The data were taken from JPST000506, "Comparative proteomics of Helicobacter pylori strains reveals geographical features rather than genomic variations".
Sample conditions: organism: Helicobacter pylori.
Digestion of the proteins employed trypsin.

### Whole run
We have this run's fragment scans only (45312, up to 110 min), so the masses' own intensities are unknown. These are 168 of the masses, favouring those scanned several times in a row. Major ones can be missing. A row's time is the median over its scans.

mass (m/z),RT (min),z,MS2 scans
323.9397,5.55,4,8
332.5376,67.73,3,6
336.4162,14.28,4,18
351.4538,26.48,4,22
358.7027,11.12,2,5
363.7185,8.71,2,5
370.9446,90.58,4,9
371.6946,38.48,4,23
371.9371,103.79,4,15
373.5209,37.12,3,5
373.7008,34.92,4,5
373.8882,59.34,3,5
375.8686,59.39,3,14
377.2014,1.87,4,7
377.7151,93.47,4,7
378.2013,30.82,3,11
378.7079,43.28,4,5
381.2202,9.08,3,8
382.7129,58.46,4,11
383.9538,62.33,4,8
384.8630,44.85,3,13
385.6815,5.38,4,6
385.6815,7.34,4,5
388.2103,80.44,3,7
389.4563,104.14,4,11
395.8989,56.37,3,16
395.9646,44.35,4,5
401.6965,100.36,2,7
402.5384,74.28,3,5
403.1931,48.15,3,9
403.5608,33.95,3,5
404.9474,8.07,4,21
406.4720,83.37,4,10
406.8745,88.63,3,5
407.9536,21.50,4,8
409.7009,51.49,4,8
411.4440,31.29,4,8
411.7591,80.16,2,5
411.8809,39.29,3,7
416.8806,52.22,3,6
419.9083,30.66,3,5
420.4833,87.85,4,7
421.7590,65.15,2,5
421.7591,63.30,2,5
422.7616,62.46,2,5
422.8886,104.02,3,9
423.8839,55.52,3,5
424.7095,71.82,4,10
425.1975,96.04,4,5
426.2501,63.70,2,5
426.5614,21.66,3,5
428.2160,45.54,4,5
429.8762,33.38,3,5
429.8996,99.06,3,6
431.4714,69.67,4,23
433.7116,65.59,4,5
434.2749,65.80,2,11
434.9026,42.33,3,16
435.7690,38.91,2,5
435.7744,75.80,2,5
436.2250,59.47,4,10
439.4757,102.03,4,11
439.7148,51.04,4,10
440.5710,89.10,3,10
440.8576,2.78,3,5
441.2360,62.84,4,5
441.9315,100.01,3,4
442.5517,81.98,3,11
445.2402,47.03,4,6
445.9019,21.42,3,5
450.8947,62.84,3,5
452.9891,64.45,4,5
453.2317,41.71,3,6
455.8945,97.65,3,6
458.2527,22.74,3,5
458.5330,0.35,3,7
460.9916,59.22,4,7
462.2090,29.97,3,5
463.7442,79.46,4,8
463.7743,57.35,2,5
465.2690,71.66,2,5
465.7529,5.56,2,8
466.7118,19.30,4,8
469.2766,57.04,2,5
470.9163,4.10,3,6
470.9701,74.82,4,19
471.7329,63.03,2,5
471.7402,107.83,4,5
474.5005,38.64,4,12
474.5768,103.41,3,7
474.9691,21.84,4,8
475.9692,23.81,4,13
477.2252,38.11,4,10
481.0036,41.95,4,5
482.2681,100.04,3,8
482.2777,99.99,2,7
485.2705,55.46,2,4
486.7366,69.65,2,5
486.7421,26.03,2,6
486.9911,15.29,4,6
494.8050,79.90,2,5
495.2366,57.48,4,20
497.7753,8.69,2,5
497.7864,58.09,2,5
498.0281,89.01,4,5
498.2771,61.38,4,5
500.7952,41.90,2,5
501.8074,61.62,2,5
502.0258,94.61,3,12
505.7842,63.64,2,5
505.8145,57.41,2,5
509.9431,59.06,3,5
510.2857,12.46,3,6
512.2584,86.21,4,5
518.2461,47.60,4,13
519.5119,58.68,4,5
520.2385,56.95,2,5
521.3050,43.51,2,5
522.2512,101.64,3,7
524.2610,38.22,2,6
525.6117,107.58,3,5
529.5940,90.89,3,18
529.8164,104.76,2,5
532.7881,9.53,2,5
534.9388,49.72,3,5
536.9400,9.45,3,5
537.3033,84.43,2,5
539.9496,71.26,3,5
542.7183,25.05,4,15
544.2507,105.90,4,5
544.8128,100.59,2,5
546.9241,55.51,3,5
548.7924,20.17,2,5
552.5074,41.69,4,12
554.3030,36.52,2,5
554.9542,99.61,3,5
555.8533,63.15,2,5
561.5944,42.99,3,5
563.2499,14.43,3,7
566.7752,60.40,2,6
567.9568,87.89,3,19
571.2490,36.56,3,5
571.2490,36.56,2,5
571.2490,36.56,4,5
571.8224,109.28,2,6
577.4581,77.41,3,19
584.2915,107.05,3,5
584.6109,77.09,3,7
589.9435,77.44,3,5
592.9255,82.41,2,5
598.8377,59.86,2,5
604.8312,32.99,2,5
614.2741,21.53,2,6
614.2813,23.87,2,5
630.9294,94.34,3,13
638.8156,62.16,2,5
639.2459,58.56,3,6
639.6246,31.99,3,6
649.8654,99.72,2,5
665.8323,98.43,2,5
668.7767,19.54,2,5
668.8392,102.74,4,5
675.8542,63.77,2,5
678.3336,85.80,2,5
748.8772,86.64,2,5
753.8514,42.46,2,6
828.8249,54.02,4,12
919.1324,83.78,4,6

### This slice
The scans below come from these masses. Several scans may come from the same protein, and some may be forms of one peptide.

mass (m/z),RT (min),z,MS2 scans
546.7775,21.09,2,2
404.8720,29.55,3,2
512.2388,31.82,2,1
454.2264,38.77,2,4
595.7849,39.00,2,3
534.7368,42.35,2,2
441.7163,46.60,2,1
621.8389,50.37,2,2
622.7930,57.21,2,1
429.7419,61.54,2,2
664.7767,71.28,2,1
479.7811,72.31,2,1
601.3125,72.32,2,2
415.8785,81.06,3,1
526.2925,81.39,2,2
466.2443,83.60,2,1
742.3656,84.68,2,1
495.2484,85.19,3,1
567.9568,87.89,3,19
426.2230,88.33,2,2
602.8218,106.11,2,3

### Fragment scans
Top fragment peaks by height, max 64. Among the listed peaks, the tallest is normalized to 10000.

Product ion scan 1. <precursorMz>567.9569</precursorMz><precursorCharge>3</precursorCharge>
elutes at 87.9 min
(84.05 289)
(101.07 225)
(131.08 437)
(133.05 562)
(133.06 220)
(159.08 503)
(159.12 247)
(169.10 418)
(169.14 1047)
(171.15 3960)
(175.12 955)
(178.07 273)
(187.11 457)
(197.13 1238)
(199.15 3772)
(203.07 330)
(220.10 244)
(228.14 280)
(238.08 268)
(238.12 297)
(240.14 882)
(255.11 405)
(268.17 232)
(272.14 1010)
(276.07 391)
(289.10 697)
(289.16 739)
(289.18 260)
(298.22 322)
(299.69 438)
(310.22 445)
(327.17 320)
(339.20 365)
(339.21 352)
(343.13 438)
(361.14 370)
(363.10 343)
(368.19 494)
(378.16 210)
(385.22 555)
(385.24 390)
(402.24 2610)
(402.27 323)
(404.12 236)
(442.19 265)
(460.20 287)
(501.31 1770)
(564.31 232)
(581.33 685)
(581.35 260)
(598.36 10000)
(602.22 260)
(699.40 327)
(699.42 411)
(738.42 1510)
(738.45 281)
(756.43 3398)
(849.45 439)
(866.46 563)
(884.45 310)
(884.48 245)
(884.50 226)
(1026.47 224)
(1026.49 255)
Labelled peaks: y2+ (289.16), y3+ (402.24), y4+ (501.31), y5+ (598.36), y5++ (299.69), y6+ (699.42), y7+ (756.43), y8+ (884.50), b2+ (199.15), b4+ (385.24), y2-NH3+ (272.14), y3-NH3+ (385.22), y5-NH3+ (581.33), y7-H2O+ (738.42), a2+ (171.15), internal-DC[Carbamidomethyl] (276.07), internal-SDC[Carbamidomethyl] (363.10), internal-DC[Carbamidomethyl]Q (404.12)
Suggested sequence: VVVSASDC[Carbamidomethyl]QGTPVLNR
Match probability: 0.99
Source protein: Uncharacterized protein (CV728_00380, A0A0B2EVQ1)

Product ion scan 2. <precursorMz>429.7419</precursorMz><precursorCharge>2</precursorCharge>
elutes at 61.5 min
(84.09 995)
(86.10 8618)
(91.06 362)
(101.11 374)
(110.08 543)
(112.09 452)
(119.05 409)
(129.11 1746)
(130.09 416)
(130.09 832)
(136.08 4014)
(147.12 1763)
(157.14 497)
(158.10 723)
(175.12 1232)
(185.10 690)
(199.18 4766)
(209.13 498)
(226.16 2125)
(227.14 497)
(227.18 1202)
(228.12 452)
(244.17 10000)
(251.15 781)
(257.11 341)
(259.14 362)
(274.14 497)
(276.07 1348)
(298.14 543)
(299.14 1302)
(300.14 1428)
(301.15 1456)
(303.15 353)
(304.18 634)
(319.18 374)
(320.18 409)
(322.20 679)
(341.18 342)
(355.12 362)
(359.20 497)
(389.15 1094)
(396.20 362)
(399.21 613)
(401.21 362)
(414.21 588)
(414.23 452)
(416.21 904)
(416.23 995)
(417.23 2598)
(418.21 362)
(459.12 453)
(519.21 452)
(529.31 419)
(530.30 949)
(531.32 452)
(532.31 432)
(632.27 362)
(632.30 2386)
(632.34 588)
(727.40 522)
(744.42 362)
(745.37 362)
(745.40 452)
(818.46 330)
Labelled peaks: y1+ (147.12), y2+ (244.17), y3+ (359.20), y4+ (519.21), y5+ (632.30), y6+ (745.40), b2+ (227.18), y1-NH3+ (130.09), y2-H2O+ (226.16), y2-NH3+ (227.14), y3-H2O+ (341.18), y6-H2O+ (727.40), a2+ (199.18)
Suggested sequence: LILC[Carbamidomethyl]DPK
Match probability: 0.90
Source protein: Bifunctional protein HldE (rfaE1, A0ABD7CCD4)

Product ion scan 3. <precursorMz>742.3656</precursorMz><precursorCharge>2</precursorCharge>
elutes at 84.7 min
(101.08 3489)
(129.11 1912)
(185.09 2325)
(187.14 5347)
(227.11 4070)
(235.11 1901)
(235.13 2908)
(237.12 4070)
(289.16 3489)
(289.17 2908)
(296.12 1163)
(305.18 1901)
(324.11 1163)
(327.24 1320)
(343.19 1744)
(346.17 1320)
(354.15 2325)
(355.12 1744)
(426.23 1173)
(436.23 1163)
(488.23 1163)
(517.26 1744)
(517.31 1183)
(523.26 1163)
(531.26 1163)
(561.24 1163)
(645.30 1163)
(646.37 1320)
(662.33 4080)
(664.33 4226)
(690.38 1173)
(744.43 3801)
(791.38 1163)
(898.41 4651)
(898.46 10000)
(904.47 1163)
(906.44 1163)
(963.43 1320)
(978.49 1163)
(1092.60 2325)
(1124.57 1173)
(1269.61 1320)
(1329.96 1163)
Labelled peaks: y5+ (664.33), y7+ (898.46), y10+ (1269.61), b3+ (343.19), a2+ (187.14), imm. R (129.11)
Suggested sequence: TIQQDPHFLDNR
Match probability: 0.90
Source protein: Acetyl-coenzyme A carboxylase carboxyl transferase subunit alpha (accA, Q9ZLS3)

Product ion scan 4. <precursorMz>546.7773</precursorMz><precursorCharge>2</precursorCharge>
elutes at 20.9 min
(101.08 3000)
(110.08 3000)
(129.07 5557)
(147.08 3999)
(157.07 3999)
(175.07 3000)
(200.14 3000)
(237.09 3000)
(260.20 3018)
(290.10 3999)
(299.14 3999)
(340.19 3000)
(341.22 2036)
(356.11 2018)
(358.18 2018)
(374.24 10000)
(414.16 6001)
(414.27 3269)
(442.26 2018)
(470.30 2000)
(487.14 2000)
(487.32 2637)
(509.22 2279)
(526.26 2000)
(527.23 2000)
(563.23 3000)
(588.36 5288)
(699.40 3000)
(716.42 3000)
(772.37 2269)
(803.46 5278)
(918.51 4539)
Labelled peaks: y3+ (374.24), y4+ (487.32), y5+ (588.36), y6+ (716.42), y7+ (803.46), y8+ (918.51), b2+ (175.07), y4-NH3+ (470.30), y6-NH3+ (699.40), internal-TINL (442.26)
Suggested sequence: SSDSQTINLK
Match probability: 0.99
Source protein: Uncharacterized protein (CV728_00380, A0A0B2EVQ1)

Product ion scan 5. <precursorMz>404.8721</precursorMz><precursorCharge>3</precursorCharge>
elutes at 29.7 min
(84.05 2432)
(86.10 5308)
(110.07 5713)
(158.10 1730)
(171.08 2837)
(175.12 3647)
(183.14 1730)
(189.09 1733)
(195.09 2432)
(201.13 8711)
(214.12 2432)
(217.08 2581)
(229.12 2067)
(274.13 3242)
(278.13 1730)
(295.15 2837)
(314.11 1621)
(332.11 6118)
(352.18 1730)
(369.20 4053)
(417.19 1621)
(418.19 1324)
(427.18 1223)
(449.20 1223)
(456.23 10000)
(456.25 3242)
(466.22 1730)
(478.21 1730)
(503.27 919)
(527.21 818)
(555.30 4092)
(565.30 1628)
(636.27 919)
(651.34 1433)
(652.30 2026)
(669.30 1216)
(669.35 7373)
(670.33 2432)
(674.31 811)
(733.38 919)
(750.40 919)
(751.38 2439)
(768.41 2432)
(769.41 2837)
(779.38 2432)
Labelled peaks: y1+ (175.12), y3+ (369.20), y4+ (456.23), y5+ (555.30), y6+ (669.35), y7+ (768.41), b2+ (217.08), b3+ (332.11), y2-NH3+ (295.15), y3-NH3+ (352.18), y6-H2O+ (651.34), y7-H2O+ (750.40), y7-NH3+ (751.38), b4-H2O+ (427.18), internal-VN (214.12), imm. H (110.07)
Suggested sequence: TDDIVNVSGHR
Match probability: 0.99
Source protein: Acetyl-coenzyme A synthetase (acsA, O25686)

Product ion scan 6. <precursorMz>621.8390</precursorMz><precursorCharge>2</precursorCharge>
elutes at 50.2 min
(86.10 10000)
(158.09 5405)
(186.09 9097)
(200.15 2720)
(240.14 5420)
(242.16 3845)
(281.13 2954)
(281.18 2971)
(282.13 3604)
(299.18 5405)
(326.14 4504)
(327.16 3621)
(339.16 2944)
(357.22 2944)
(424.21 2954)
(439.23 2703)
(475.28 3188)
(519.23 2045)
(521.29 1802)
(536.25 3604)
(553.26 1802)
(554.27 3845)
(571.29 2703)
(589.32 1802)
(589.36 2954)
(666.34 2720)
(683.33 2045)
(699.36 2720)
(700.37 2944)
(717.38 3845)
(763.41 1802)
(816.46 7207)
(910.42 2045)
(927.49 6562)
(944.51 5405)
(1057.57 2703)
Labelled peaks: y4+ (475.28), y5+ (589.32), y6+ (717.38), y7+ (816.46), y8+ (944.51), y9+ (1057.57), y6-H2O+ (699.36), y6-NH3+ (700.37), y8-NH3+ (927.49), a2+ (158.09)
Suggested sequence: NAIQVQNTLNK
Match probability: 0.99
Source protein: Flagellar P-ring protein (flgI, A0ABD7CBP7)

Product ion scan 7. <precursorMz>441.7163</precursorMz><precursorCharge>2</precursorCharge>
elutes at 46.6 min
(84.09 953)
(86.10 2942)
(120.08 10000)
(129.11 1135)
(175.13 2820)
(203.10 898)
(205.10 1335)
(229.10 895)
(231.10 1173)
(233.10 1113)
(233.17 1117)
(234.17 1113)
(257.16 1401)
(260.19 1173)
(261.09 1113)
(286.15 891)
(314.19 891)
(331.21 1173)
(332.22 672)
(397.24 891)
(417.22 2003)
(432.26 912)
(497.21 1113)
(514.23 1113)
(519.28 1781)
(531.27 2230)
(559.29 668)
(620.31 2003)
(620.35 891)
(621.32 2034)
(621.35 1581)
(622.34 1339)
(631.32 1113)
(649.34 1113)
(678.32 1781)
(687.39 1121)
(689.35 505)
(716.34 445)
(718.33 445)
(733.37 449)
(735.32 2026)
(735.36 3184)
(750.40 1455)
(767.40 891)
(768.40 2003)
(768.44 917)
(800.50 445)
Labelled peaks: y3+ (417.22), y4+ (531.27), y6+ (735.36), b2+ (205.10), y2-NH3+ (286.15), imm. F (120.08)
Suggested sequence: FGFNNQR
Match probability: 0.95
Source protein: Outer membrane beta-barrel protein HofD (BB451_07870, A0AB73RW69)

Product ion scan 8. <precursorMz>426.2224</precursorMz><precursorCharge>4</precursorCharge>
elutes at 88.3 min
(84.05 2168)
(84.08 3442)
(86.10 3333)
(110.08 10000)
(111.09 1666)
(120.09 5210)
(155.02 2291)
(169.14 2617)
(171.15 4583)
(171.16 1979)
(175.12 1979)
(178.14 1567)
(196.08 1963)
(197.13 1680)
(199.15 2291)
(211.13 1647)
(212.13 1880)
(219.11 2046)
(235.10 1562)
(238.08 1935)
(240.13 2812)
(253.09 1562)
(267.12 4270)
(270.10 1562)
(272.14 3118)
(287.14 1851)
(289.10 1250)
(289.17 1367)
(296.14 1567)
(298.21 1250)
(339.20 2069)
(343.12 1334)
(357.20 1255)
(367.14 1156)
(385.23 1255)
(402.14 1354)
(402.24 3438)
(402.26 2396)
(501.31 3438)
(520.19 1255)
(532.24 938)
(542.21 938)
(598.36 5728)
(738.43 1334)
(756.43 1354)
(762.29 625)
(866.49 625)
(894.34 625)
Same neutral mass as scan 1, in a different charge state and at about the same time. Shared peaks include that scan's y3+, y4+, y5+ and y7+.
Labelled peaks: y1+ (175.12), y3+ (402.24), y4+ (501.31), y5+ (598.36), y7+ (756.43), b3+ (298.21), y7-H2O+ (738.43), a2+ (171.15)
Suggested sequence: VVVSASDC[Carbamidomethyl]QGTPVLNR
Match probability: 0.90
Source protein: Uncharacterized protein (CV728_00380, A0A0B2EVQ1)

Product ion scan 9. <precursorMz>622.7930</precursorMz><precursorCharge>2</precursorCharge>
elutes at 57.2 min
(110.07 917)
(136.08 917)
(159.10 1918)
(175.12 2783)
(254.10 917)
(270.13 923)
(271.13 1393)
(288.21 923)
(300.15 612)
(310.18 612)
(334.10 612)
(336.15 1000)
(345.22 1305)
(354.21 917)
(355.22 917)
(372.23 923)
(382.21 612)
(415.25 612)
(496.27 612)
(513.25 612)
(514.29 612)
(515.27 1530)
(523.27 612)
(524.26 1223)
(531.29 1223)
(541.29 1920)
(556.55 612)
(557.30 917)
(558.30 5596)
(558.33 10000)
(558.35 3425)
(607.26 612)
Labelled peaks: no assignments
Suggested sequence: no peptide assigned

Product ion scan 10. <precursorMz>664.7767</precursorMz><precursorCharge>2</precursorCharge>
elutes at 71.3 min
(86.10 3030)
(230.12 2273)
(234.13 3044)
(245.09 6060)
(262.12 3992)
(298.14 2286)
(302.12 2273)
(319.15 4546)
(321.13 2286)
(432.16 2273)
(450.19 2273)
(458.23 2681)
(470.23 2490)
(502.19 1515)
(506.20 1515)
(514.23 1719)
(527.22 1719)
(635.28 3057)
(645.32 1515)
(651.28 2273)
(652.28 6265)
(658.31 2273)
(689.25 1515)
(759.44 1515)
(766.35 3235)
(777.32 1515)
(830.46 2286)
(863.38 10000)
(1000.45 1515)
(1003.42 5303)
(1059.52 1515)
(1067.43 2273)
Labelled peaks: y5+ (652.28), y7+ (863.38), y9+ (1067.43), b2+ (262.12), b3+ (319.15), b3-NH3+ (302.12)
Suggested sequence: NFGM[Oxidation]PNPC[Carbamidomethyl]GYR
Match probability: 0.90
Source protein: Acetyl-coenzyme A carboxylase carboxyl transferase subunit alpha (accA, Q9ZLS3)

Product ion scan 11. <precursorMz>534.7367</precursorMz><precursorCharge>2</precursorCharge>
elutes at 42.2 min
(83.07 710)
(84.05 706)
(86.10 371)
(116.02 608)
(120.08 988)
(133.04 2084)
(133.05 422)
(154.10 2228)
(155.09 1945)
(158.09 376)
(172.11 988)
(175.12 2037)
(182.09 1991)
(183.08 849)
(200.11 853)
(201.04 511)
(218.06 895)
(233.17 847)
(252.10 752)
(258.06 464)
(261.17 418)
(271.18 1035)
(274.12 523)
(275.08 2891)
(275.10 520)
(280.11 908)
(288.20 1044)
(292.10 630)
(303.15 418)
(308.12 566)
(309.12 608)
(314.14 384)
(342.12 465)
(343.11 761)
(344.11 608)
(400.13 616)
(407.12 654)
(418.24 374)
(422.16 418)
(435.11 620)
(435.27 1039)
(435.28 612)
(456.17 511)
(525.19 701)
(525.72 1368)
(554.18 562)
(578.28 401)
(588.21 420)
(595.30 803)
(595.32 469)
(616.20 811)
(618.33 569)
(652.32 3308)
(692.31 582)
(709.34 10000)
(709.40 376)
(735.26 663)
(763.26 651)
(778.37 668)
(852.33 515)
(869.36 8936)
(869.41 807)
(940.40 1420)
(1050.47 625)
Labelled peaks: y1+ (175.12), y2+ (288.20), y3+ (435.27), y4+ (595.30), y5+ (652.32), y6+ (709.34), y7+ (869.36), y8+ (940.40), b2+ (200.11), y1-NH3+ (158.09), y2-NH3+ (271.18), y3-NH3+ (418.24), y4-NH3+ (578.28), y6-NH3+ (692.31), y7-NH3+ (852.33), b2-H2O+ (182.09), b2-NH3+ (183.08), b3-H2O+ (342.12), b4-NH3+ (400.13), b5-H2O+ (456.17), b6-H2O+ (616.20), b7-H2O+ (763.26), a2+ (172.11), prec-H2O++ (525.72), internal-C[Carbamidomethyl]GG (275.08), internal-C[Carbamidomethyl]GGC[Carbamidomethyl] (435.11)
Suggested sequence: QAC[Carbamidomethyl]GGC[Carbamidomethyl]FIR
Match probability: 0.99
Source protein: C4-type zinc ribbon domain-containing protein (BB468_03490, A0A2A6YGR9)

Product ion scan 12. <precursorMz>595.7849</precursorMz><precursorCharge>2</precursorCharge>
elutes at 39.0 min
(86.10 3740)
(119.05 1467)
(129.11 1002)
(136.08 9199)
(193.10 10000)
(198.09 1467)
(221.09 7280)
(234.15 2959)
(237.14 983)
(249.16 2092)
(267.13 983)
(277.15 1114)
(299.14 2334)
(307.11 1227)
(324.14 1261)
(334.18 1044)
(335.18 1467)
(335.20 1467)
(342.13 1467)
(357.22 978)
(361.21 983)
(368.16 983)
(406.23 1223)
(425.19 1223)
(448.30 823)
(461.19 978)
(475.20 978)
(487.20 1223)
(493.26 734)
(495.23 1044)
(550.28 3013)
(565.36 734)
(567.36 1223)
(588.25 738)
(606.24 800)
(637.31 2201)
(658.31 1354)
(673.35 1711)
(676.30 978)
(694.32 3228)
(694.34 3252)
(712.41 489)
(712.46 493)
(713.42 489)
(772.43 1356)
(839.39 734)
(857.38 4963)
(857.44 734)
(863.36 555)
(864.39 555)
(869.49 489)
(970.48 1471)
Labelled peaks: y2+ (234.15), y3+ (335.20), y4+ (406.23), y5+ (493.26), y6+ (550.28), y7+ (637.31), y8+ (694.34), y10+ (970.48), b2+ (221.09), b3+ (334.18), y9-H2O+ (839.39), a2+ (193.10)
Suggested sequence: GYLYGSGSATSK
Match probability: 0.99
Source protein: Uncharacterized protein (CV728_00380, A0A0B2EVQ1)

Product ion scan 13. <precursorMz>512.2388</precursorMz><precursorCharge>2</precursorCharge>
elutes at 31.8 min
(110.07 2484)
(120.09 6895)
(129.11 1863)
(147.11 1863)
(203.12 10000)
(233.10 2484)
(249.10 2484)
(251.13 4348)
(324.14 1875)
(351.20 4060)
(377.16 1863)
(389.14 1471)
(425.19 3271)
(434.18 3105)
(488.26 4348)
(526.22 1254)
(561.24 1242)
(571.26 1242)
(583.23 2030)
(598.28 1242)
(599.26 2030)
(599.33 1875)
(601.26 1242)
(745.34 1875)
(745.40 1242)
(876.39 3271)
Labelled peaks: y1+ (147.11), y3+ (351.20), y4+ (488.26), y7+ (876.39), a2+ (251.13)
Suggested sequence: FMEQHGFK
Match probability: 0.95
Source protein: Endoribonuclease VapD (ECC12_05445, A0A086RPJ5)

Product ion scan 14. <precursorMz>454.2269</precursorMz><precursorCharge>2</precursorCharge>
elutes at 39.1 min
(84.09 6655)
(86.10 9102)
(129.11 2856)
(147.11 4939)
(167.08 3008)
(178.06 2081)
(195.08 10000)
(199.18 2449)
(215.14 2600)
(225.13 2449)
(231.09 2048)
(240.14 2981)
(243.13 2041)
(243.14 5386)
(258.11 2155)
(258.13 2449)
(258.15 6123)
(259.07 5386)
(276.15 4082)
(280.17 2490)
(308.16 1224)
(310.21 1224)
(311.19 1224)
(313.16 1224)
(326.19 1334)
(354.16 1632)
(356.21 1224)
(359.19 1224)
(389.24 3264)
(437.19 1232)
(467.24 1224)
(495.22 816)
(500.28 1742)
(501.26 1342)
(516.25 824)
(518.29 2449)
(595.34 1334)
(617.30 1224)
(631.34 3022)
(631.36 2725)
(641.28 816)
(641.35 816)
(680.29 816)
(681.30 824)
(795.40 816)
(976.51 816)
Labelled peaks: y1+ (147.11), y2+ (276.15), y3+ (389.24), y5+ (631.36), y4-H2O+ (500.28), y4-NH3+ (501.26), b2-H2O+ (259.07)
Suggested sequence: EM[Oxidation]LELEK
Match probability: 0.90
Source protein: C4-type zinc ribbon domain-containing protein (BB468_03490, A0A2A6YGR9)

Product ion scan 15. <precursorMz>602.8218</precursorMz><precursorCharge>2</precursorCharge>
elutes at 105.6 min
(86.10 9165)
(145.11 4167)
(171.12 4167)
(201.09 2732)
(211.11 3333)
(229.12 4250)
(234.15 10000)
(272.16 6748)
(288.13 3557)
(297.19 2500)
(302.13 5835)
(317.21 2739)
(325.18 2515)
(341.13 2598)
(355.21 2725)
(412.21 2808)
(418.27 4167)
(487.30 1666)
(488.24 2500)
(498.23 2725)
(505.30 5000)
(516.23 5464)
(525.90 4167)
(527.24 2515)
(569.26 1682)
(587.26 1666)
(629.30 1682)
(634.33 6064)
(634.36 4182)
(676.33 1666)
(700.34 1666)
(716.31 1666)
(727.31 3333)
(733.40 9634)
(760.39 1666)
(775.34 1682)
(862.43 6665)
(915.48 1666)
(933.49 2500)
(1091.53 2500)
Labelled peaks: y4+ (418.27), y5+ (505.30), y7+ (733.40), y9+ (933.49), b2+ (171.12), b3+ (272.16), b7+ (700.34), y5-H2O+ (487.30), y9-H2O+ (915.48), b4-H2O+ (325.18)
Suggested sequence: IGTAEVESAISK
Match probability: 0.90
Source protein: Acetyl-coenzyme A synthetase (acsA, O25686)

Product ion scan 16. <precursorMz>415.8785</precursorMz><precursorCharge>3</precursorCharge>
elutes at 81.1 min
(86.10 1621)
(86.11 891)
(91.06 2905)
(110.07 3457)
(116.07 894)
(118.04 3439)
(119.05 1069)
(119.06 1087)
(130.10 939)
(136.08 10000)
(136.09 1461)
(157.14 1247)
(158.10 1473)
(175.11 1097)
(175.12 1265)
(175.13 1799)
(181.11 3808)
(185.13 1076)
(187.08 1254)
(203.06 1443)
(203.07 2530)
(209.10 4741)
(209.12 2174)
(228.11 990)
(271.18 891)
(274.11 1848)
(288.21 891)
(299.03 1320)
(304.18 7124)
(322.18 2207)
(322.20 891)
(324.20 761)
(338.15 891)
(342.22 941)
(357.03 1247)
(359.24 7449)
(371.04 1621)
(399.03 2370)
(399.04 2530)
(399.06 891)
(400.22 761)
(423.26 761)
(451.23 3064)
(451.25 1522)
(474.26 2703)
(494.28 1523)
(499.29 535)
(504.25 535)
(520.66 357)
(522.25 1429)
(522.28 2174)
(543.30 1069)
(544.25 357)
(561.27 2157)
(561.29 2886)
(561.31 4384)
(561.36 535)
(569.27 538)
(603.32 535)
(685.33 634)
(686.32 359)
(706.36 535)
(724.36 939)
Labelled peaks: y1+ (175.12), y2+ (288.21), y3+ (359.24), y5+ (561.31), y6+ (724.36), b2+ (209.10), b3+ (322.18), b4+ (451.23), b5+ (522.28), b6+ (685.33), y1-NH3+ (158.10), y2-NH3+ (271.18), y2-NH3++ (136.09), y3-NH3+ (342.22), y5-H2O+ (543.30), y6-H2O+ (706.36), b3-H2O+ (304.18), b5-H2O+ (504.25), a2+ (181.11), imm. H (110.07), imm. Y (136.08)
Suggested sequence: HALEAYSDALR
Match probability: 0.99
Source protein: Probable short-chain type dehydrogenase/reductase VdlC (vdlC, O05730)

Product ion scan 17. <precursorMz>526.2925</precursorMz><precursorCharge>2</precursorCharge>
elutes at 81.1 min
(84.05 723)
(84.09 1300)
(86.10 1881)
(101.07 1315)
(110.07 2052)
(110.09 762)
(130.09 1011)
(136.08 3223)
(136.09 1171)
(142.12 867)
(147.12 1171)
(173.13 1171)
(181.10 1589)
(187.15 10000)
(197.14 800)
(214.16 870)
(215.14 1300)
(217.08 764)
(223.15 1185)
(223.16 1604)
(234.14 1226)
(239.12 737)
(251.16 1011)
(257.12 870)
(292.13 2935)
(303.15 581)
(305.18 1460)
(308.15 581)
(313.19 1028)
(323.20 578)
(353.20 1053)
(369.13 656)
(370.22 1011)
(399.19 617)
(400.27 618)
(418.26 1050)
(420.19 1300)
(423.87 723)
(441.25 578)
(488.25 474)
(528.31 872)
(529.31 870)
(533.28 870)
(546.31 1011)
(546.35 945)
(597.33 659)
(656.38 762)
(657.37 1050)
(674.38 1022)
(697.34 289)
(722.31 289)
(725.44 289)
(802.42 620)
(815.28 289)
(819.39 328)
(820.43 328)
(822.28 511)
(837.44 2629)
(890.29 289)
Labelled peaks: y2+ (234.14), y3+ (305.18), y4+ (418.26), y5+ (546.31), y6+ (674.38), y7+ (837.44), b2+ (215.14), y1-NH3+ (130.09), y5-H2O+ (528.31), b4-H2O+ (488.25), a2+ (187.15), internal-QLA (313.19), imm. Y (136.08)
Suggested sequence: TIYQQLASK
Match probability: 0.99
Source protein: type II site-specific deoxyribonuclease (1351, Q2UW00)

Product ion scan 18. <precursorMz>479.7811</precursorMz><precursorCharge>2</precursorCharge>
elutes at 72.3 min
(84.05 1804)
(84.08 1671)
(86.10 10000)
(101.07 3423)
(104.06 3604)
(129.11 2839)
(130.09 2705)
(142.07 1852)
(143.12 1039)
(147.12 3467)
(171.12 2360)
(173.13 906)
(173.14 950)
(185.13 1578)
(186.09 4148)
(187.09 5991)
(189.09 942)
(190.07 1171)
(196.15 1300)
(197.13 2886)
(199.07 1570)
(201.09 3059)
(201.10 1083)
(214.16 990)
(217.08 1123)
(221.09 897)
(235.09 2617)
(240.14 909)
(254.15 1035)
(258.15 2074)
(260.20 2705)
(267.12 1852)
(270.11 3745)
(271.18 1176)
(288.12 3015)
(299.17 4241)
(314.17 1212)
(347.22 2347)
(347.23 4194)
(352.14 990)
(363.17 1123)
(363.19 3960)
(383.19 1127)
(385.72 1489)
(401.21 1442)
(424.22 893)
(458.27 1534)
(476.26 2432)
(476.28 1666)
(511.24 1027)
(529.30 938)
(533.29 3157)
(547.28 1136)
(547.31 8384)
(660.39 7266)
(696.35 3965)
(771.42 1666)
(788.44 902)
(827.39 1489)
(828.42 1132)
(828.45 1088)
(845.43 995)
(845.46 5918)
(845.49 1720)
Labelled peaks: y1+ (147.12), y2+ (260.20), y3+ (347.23), y4+ (476.26), y5+ (547.31), y6+ (660.39), y7+ (788.44), y8+ (845.49), b3+ (299.17), y4-H2O+ (458.27), y5-H2O+ (529.30), y7-NH3+ (771.42), y7-H2O++ (385.72), y8-NH3+ (828.45), a2+ (143.12), a3+ (271.18), internal-AES (288.12), internal-IAE (314.17), internal-IAES (401.21)
Suggested sequence: LGQIAESLK
Match probability: 0.99
Source protein: a variant or close relative of Hop family outer membrane protein HopG (hopG, A0AAE7AN09)

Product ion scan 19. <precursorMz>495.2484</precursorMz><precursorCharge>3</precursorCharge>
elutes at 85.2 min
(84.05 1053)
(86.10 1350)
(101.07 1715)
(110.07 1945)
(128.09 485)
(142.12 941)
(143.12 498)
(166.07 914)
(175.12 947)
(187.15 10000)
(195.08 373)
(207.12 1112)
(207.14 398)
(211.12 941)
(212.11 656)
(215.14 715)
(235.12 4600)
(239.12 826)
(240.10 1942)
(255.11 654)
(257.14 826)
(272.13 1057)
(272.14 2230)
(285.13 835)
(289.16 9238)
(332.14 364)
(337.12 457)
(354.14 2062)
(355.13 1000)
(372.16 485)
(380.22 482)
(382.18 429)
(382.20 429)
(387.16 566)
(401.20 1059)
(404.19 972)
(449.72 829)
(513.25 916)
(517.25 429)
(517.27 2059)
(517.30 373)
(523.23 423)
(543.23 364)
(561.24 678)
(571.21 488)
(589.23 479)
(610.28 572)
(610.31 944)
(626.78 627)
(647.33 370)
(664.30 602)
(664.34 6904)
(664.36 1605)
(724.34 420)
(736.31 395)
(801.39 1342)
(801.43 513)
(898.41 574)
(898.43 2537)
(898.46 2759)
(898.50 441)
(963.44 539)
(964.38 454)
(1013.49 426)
Labelled peaks: y1+ (175.12), y2+ (289.16), y3+ (404.19), y4+ (517.27), y5+ (664.34), y6+ (801.39), y6++ (401.20), y7+ (898.46), y7++ (449.72), y8+ (1013.49), y2-NH3+ (272.13), y3-NH3+ (387.16), y10-NH3++ (626.78), a2+ (187.15), internal-PH-CO (207.12), internal-PH (235.12), internal-HF-CO (257.14), internal-HF (285.13), internal-HFLD (513.25), internal-PHFLDN (724.34)
Suggested sequence: TIQQDPHFLDNR
Match probability: 0.99
Source protein: Acetyl-coenzyme A carboxylase carboxyl transferase subunit alpha (accA, Q9ZLS3)

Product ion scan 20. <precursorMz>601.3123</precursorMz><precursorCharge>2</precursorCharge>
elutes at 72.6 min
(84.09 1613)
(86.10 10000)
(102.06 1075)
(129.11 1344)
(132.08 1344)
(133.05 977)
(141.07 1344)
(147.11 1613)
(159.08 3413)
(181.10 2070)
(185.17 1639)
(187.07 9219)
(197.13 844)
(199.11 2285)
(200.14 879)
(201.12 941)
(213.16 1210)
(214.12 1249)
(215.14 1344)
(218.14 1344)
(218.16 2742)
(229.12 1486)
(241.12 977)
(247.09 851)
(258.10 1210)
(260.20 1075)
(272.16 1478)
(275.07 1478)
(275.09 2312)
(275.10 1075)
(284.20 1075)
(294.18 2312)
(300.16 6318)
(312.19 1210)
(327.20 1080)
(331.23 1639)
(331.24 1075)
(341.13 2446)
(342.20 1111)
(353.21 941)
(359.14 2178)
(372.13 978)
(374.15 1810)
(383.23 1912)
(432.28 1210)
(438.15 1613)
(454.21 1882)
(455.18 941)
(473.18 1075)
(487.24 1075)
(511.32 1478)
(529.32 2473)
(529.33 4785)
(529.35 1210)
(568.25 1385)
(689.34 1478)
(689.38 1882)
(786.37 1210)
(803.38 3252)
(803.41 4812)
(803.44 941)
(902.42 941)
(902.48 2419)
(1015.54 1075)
Labelled peaks: y1+ (147.11), y3+ (331.23), y4+ (432.28), y5+ (529.33), y6+ (689.38), y7+ (803.41), y8+ (902.48), b2+ (187.07), b3+ (300.16), y2-H2O+ (200.14), y2-NH3+ (201.12), y5-H2O+ (511.32), y7-NH3+ (786.37), a2+ (159.08), a3+ (272.16), internal-PTI (312.19), internal-LVN (327.20), internal-C[Carbamidomethyl]PT-H2O (341.13), internal-ELV (342.20), internal-C[Carbamidomethyl]PT (359.14), internal-VNC[Carbamidomethyl] (374.15), internal-PTIA (383.23), internal-NC[Carbamidomethyl]PT (473.18), imm. E (102.06), imm. C(cam) (133.05)
Suggested sequence: GELVNC[Carbamidomethyl]PTIAK
Match probability: 0.99
Source protein: Bifunctional protein HldE (rfaE1, A0ABD7CCD4)

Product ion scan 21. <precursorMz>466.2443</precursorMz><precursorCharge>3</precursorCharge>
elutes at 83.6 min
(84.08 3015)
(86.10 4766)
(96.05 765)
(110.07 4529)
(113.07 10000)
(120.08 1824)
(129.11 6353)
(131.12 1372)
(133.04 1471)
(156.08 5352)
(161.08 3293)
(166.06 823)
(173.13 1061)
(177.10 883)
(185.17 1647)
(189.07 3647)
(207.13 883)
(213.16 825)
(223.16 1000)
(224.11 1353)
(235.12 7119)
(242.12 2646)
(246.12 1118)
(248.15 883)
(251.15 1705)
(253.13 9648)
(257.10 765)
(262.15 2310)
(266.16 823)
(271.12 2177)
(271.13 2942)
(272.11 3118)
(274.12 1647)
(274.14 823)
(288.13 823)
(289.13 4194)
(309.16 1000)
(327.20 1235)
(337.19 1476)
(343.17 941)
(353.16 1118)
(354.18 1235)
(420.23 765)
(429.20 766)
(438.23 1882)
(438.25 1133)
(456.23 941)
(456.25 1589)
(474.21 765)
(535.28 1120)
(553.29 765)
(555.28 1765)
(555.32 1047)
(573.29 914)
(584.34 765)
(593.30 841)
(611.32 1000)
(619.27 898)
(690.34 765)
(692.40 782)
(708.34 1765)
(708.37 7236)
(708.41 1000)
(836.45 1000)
Labelled peaks: y1+ (156.08), y2+ (253.13), y3+ (354.18), y6+ (611.32), y7+ (708.37), y8+ (836.45), y10++ (555.28), b2+ (189.07), b3+ (288.13), y2-H2O+ (235.12), y6-H2O+ (593.30), y7-H2O+ (690.34), a2+ (161.08)
Suggested sequence: GMVLC[Carbamidomethyl]KPGSITPH
Match probability: 0.99
Source protein: Elongation factor Tu (tuf, P56003)

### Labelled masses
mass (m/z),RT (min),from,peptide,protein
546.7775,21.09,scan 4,SSDSQTINLK,Uncharacterized protein (A0A0B2EVQ1)
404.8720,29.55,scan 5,TDDIVNVSGHR,acsA
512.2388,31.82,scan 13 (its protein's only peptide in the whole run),FMEQHGFK,Endoribonuclease VapD (A0A086RPJ5) (rests on one peptide)
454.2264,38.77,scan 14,EM[Oxidation]LELEK,C4-type zinc ribbon domain-containing protein (A0A2A6YGR9)
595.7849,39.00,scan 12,GYLYGSGSATSK,Uncharacterized protein (A0A0B2EVQ1)
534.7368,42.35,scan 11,QAC[Carbamidomethyl]GGC[Carbamidomethyl]FIR,C4-type zinc ribbon domain-containing protein (A0A2A6YGR9)
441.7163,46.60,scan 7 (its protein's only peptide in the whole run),FGFNNQR,Outer membrane beta-barrel protein HofD (A0AB73RW69) (rests on one peptide)
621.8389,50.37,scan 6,NAIQVQNTLNK,flgI
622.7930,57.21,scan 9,unknown,-
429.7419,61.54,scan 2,LILC[Carbamidomethyl]DPK,rfaE1
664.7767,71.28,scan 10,NFGM[Oxidation]PNPC[Carbamidomethyl]GYR,accA
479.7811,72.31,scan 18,LGQIAESLK,a variant or close relative of hopG
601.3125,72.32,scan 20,GELVNC[Carbamidomethyl]PTIAK,rfaE1
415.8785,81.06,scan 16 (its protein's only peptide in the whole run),HALEAYSDALR,vdlC (rests on one peptide)
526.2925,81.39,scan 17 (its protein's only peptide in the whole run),TIYQQLASK,type II site-specific deoxyribonuclease (Q2UW00) (rests on one peptide)
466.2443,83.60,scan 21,GMVLC[Carbamidomethyl]KPGSITPH,tuf
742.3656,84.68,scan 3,TIQQDPHFLDNR,accA
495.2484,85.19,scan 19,TIQQDPHFLDNR,accA
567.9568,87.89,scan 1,VVVSASDC[Carbamidomethyl]QGTPVLNR,Uncharacterized protein (A0A0B2EVQ1)
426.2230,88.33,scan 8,VVVSASDC[Carbamidomethyl]QGTPVLNR,Uncharacterized protein (A0A0B2EVQ1)
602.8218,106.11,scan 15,IGTAEVESAISK,acsA

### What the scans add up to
- Scans 1, 4, 8 and 12: 3 peptides of Uncharacterized protein (CV728_00380, A0A0B2EVQ1). These scans cover residues 36-47, 83-92 and 250-265 of its 303 residues.
- Scans 2 and 20: 2 peptides of Bifunctional protein HldE (rfaE1, A0ABD7CCD4). These scans cover residues 169-175 and 240-250 of its 463 residues.
- Scans 3, 10 and 19: 2 peptides of Acetyl-coenzyme A carboxylase carboxyl transferase subunit alpha (accA, Q9ZLS3). These scans cover residues 121-131 and 286-297 of its 312 residues.
- Scans 5 and 15: 2 peptides of Acetyl-coenzyme A synthetase (acsA, O25686). These scans cover residues 526-548 of its 662 residues.
- Scans 11 and 14: 2 peptides of C4-type zinc ribbon domain-containing protein (BB468_03490, A0A2A6YGR9). These scans cover residues 131-137 and 197-205 of its 259 residues.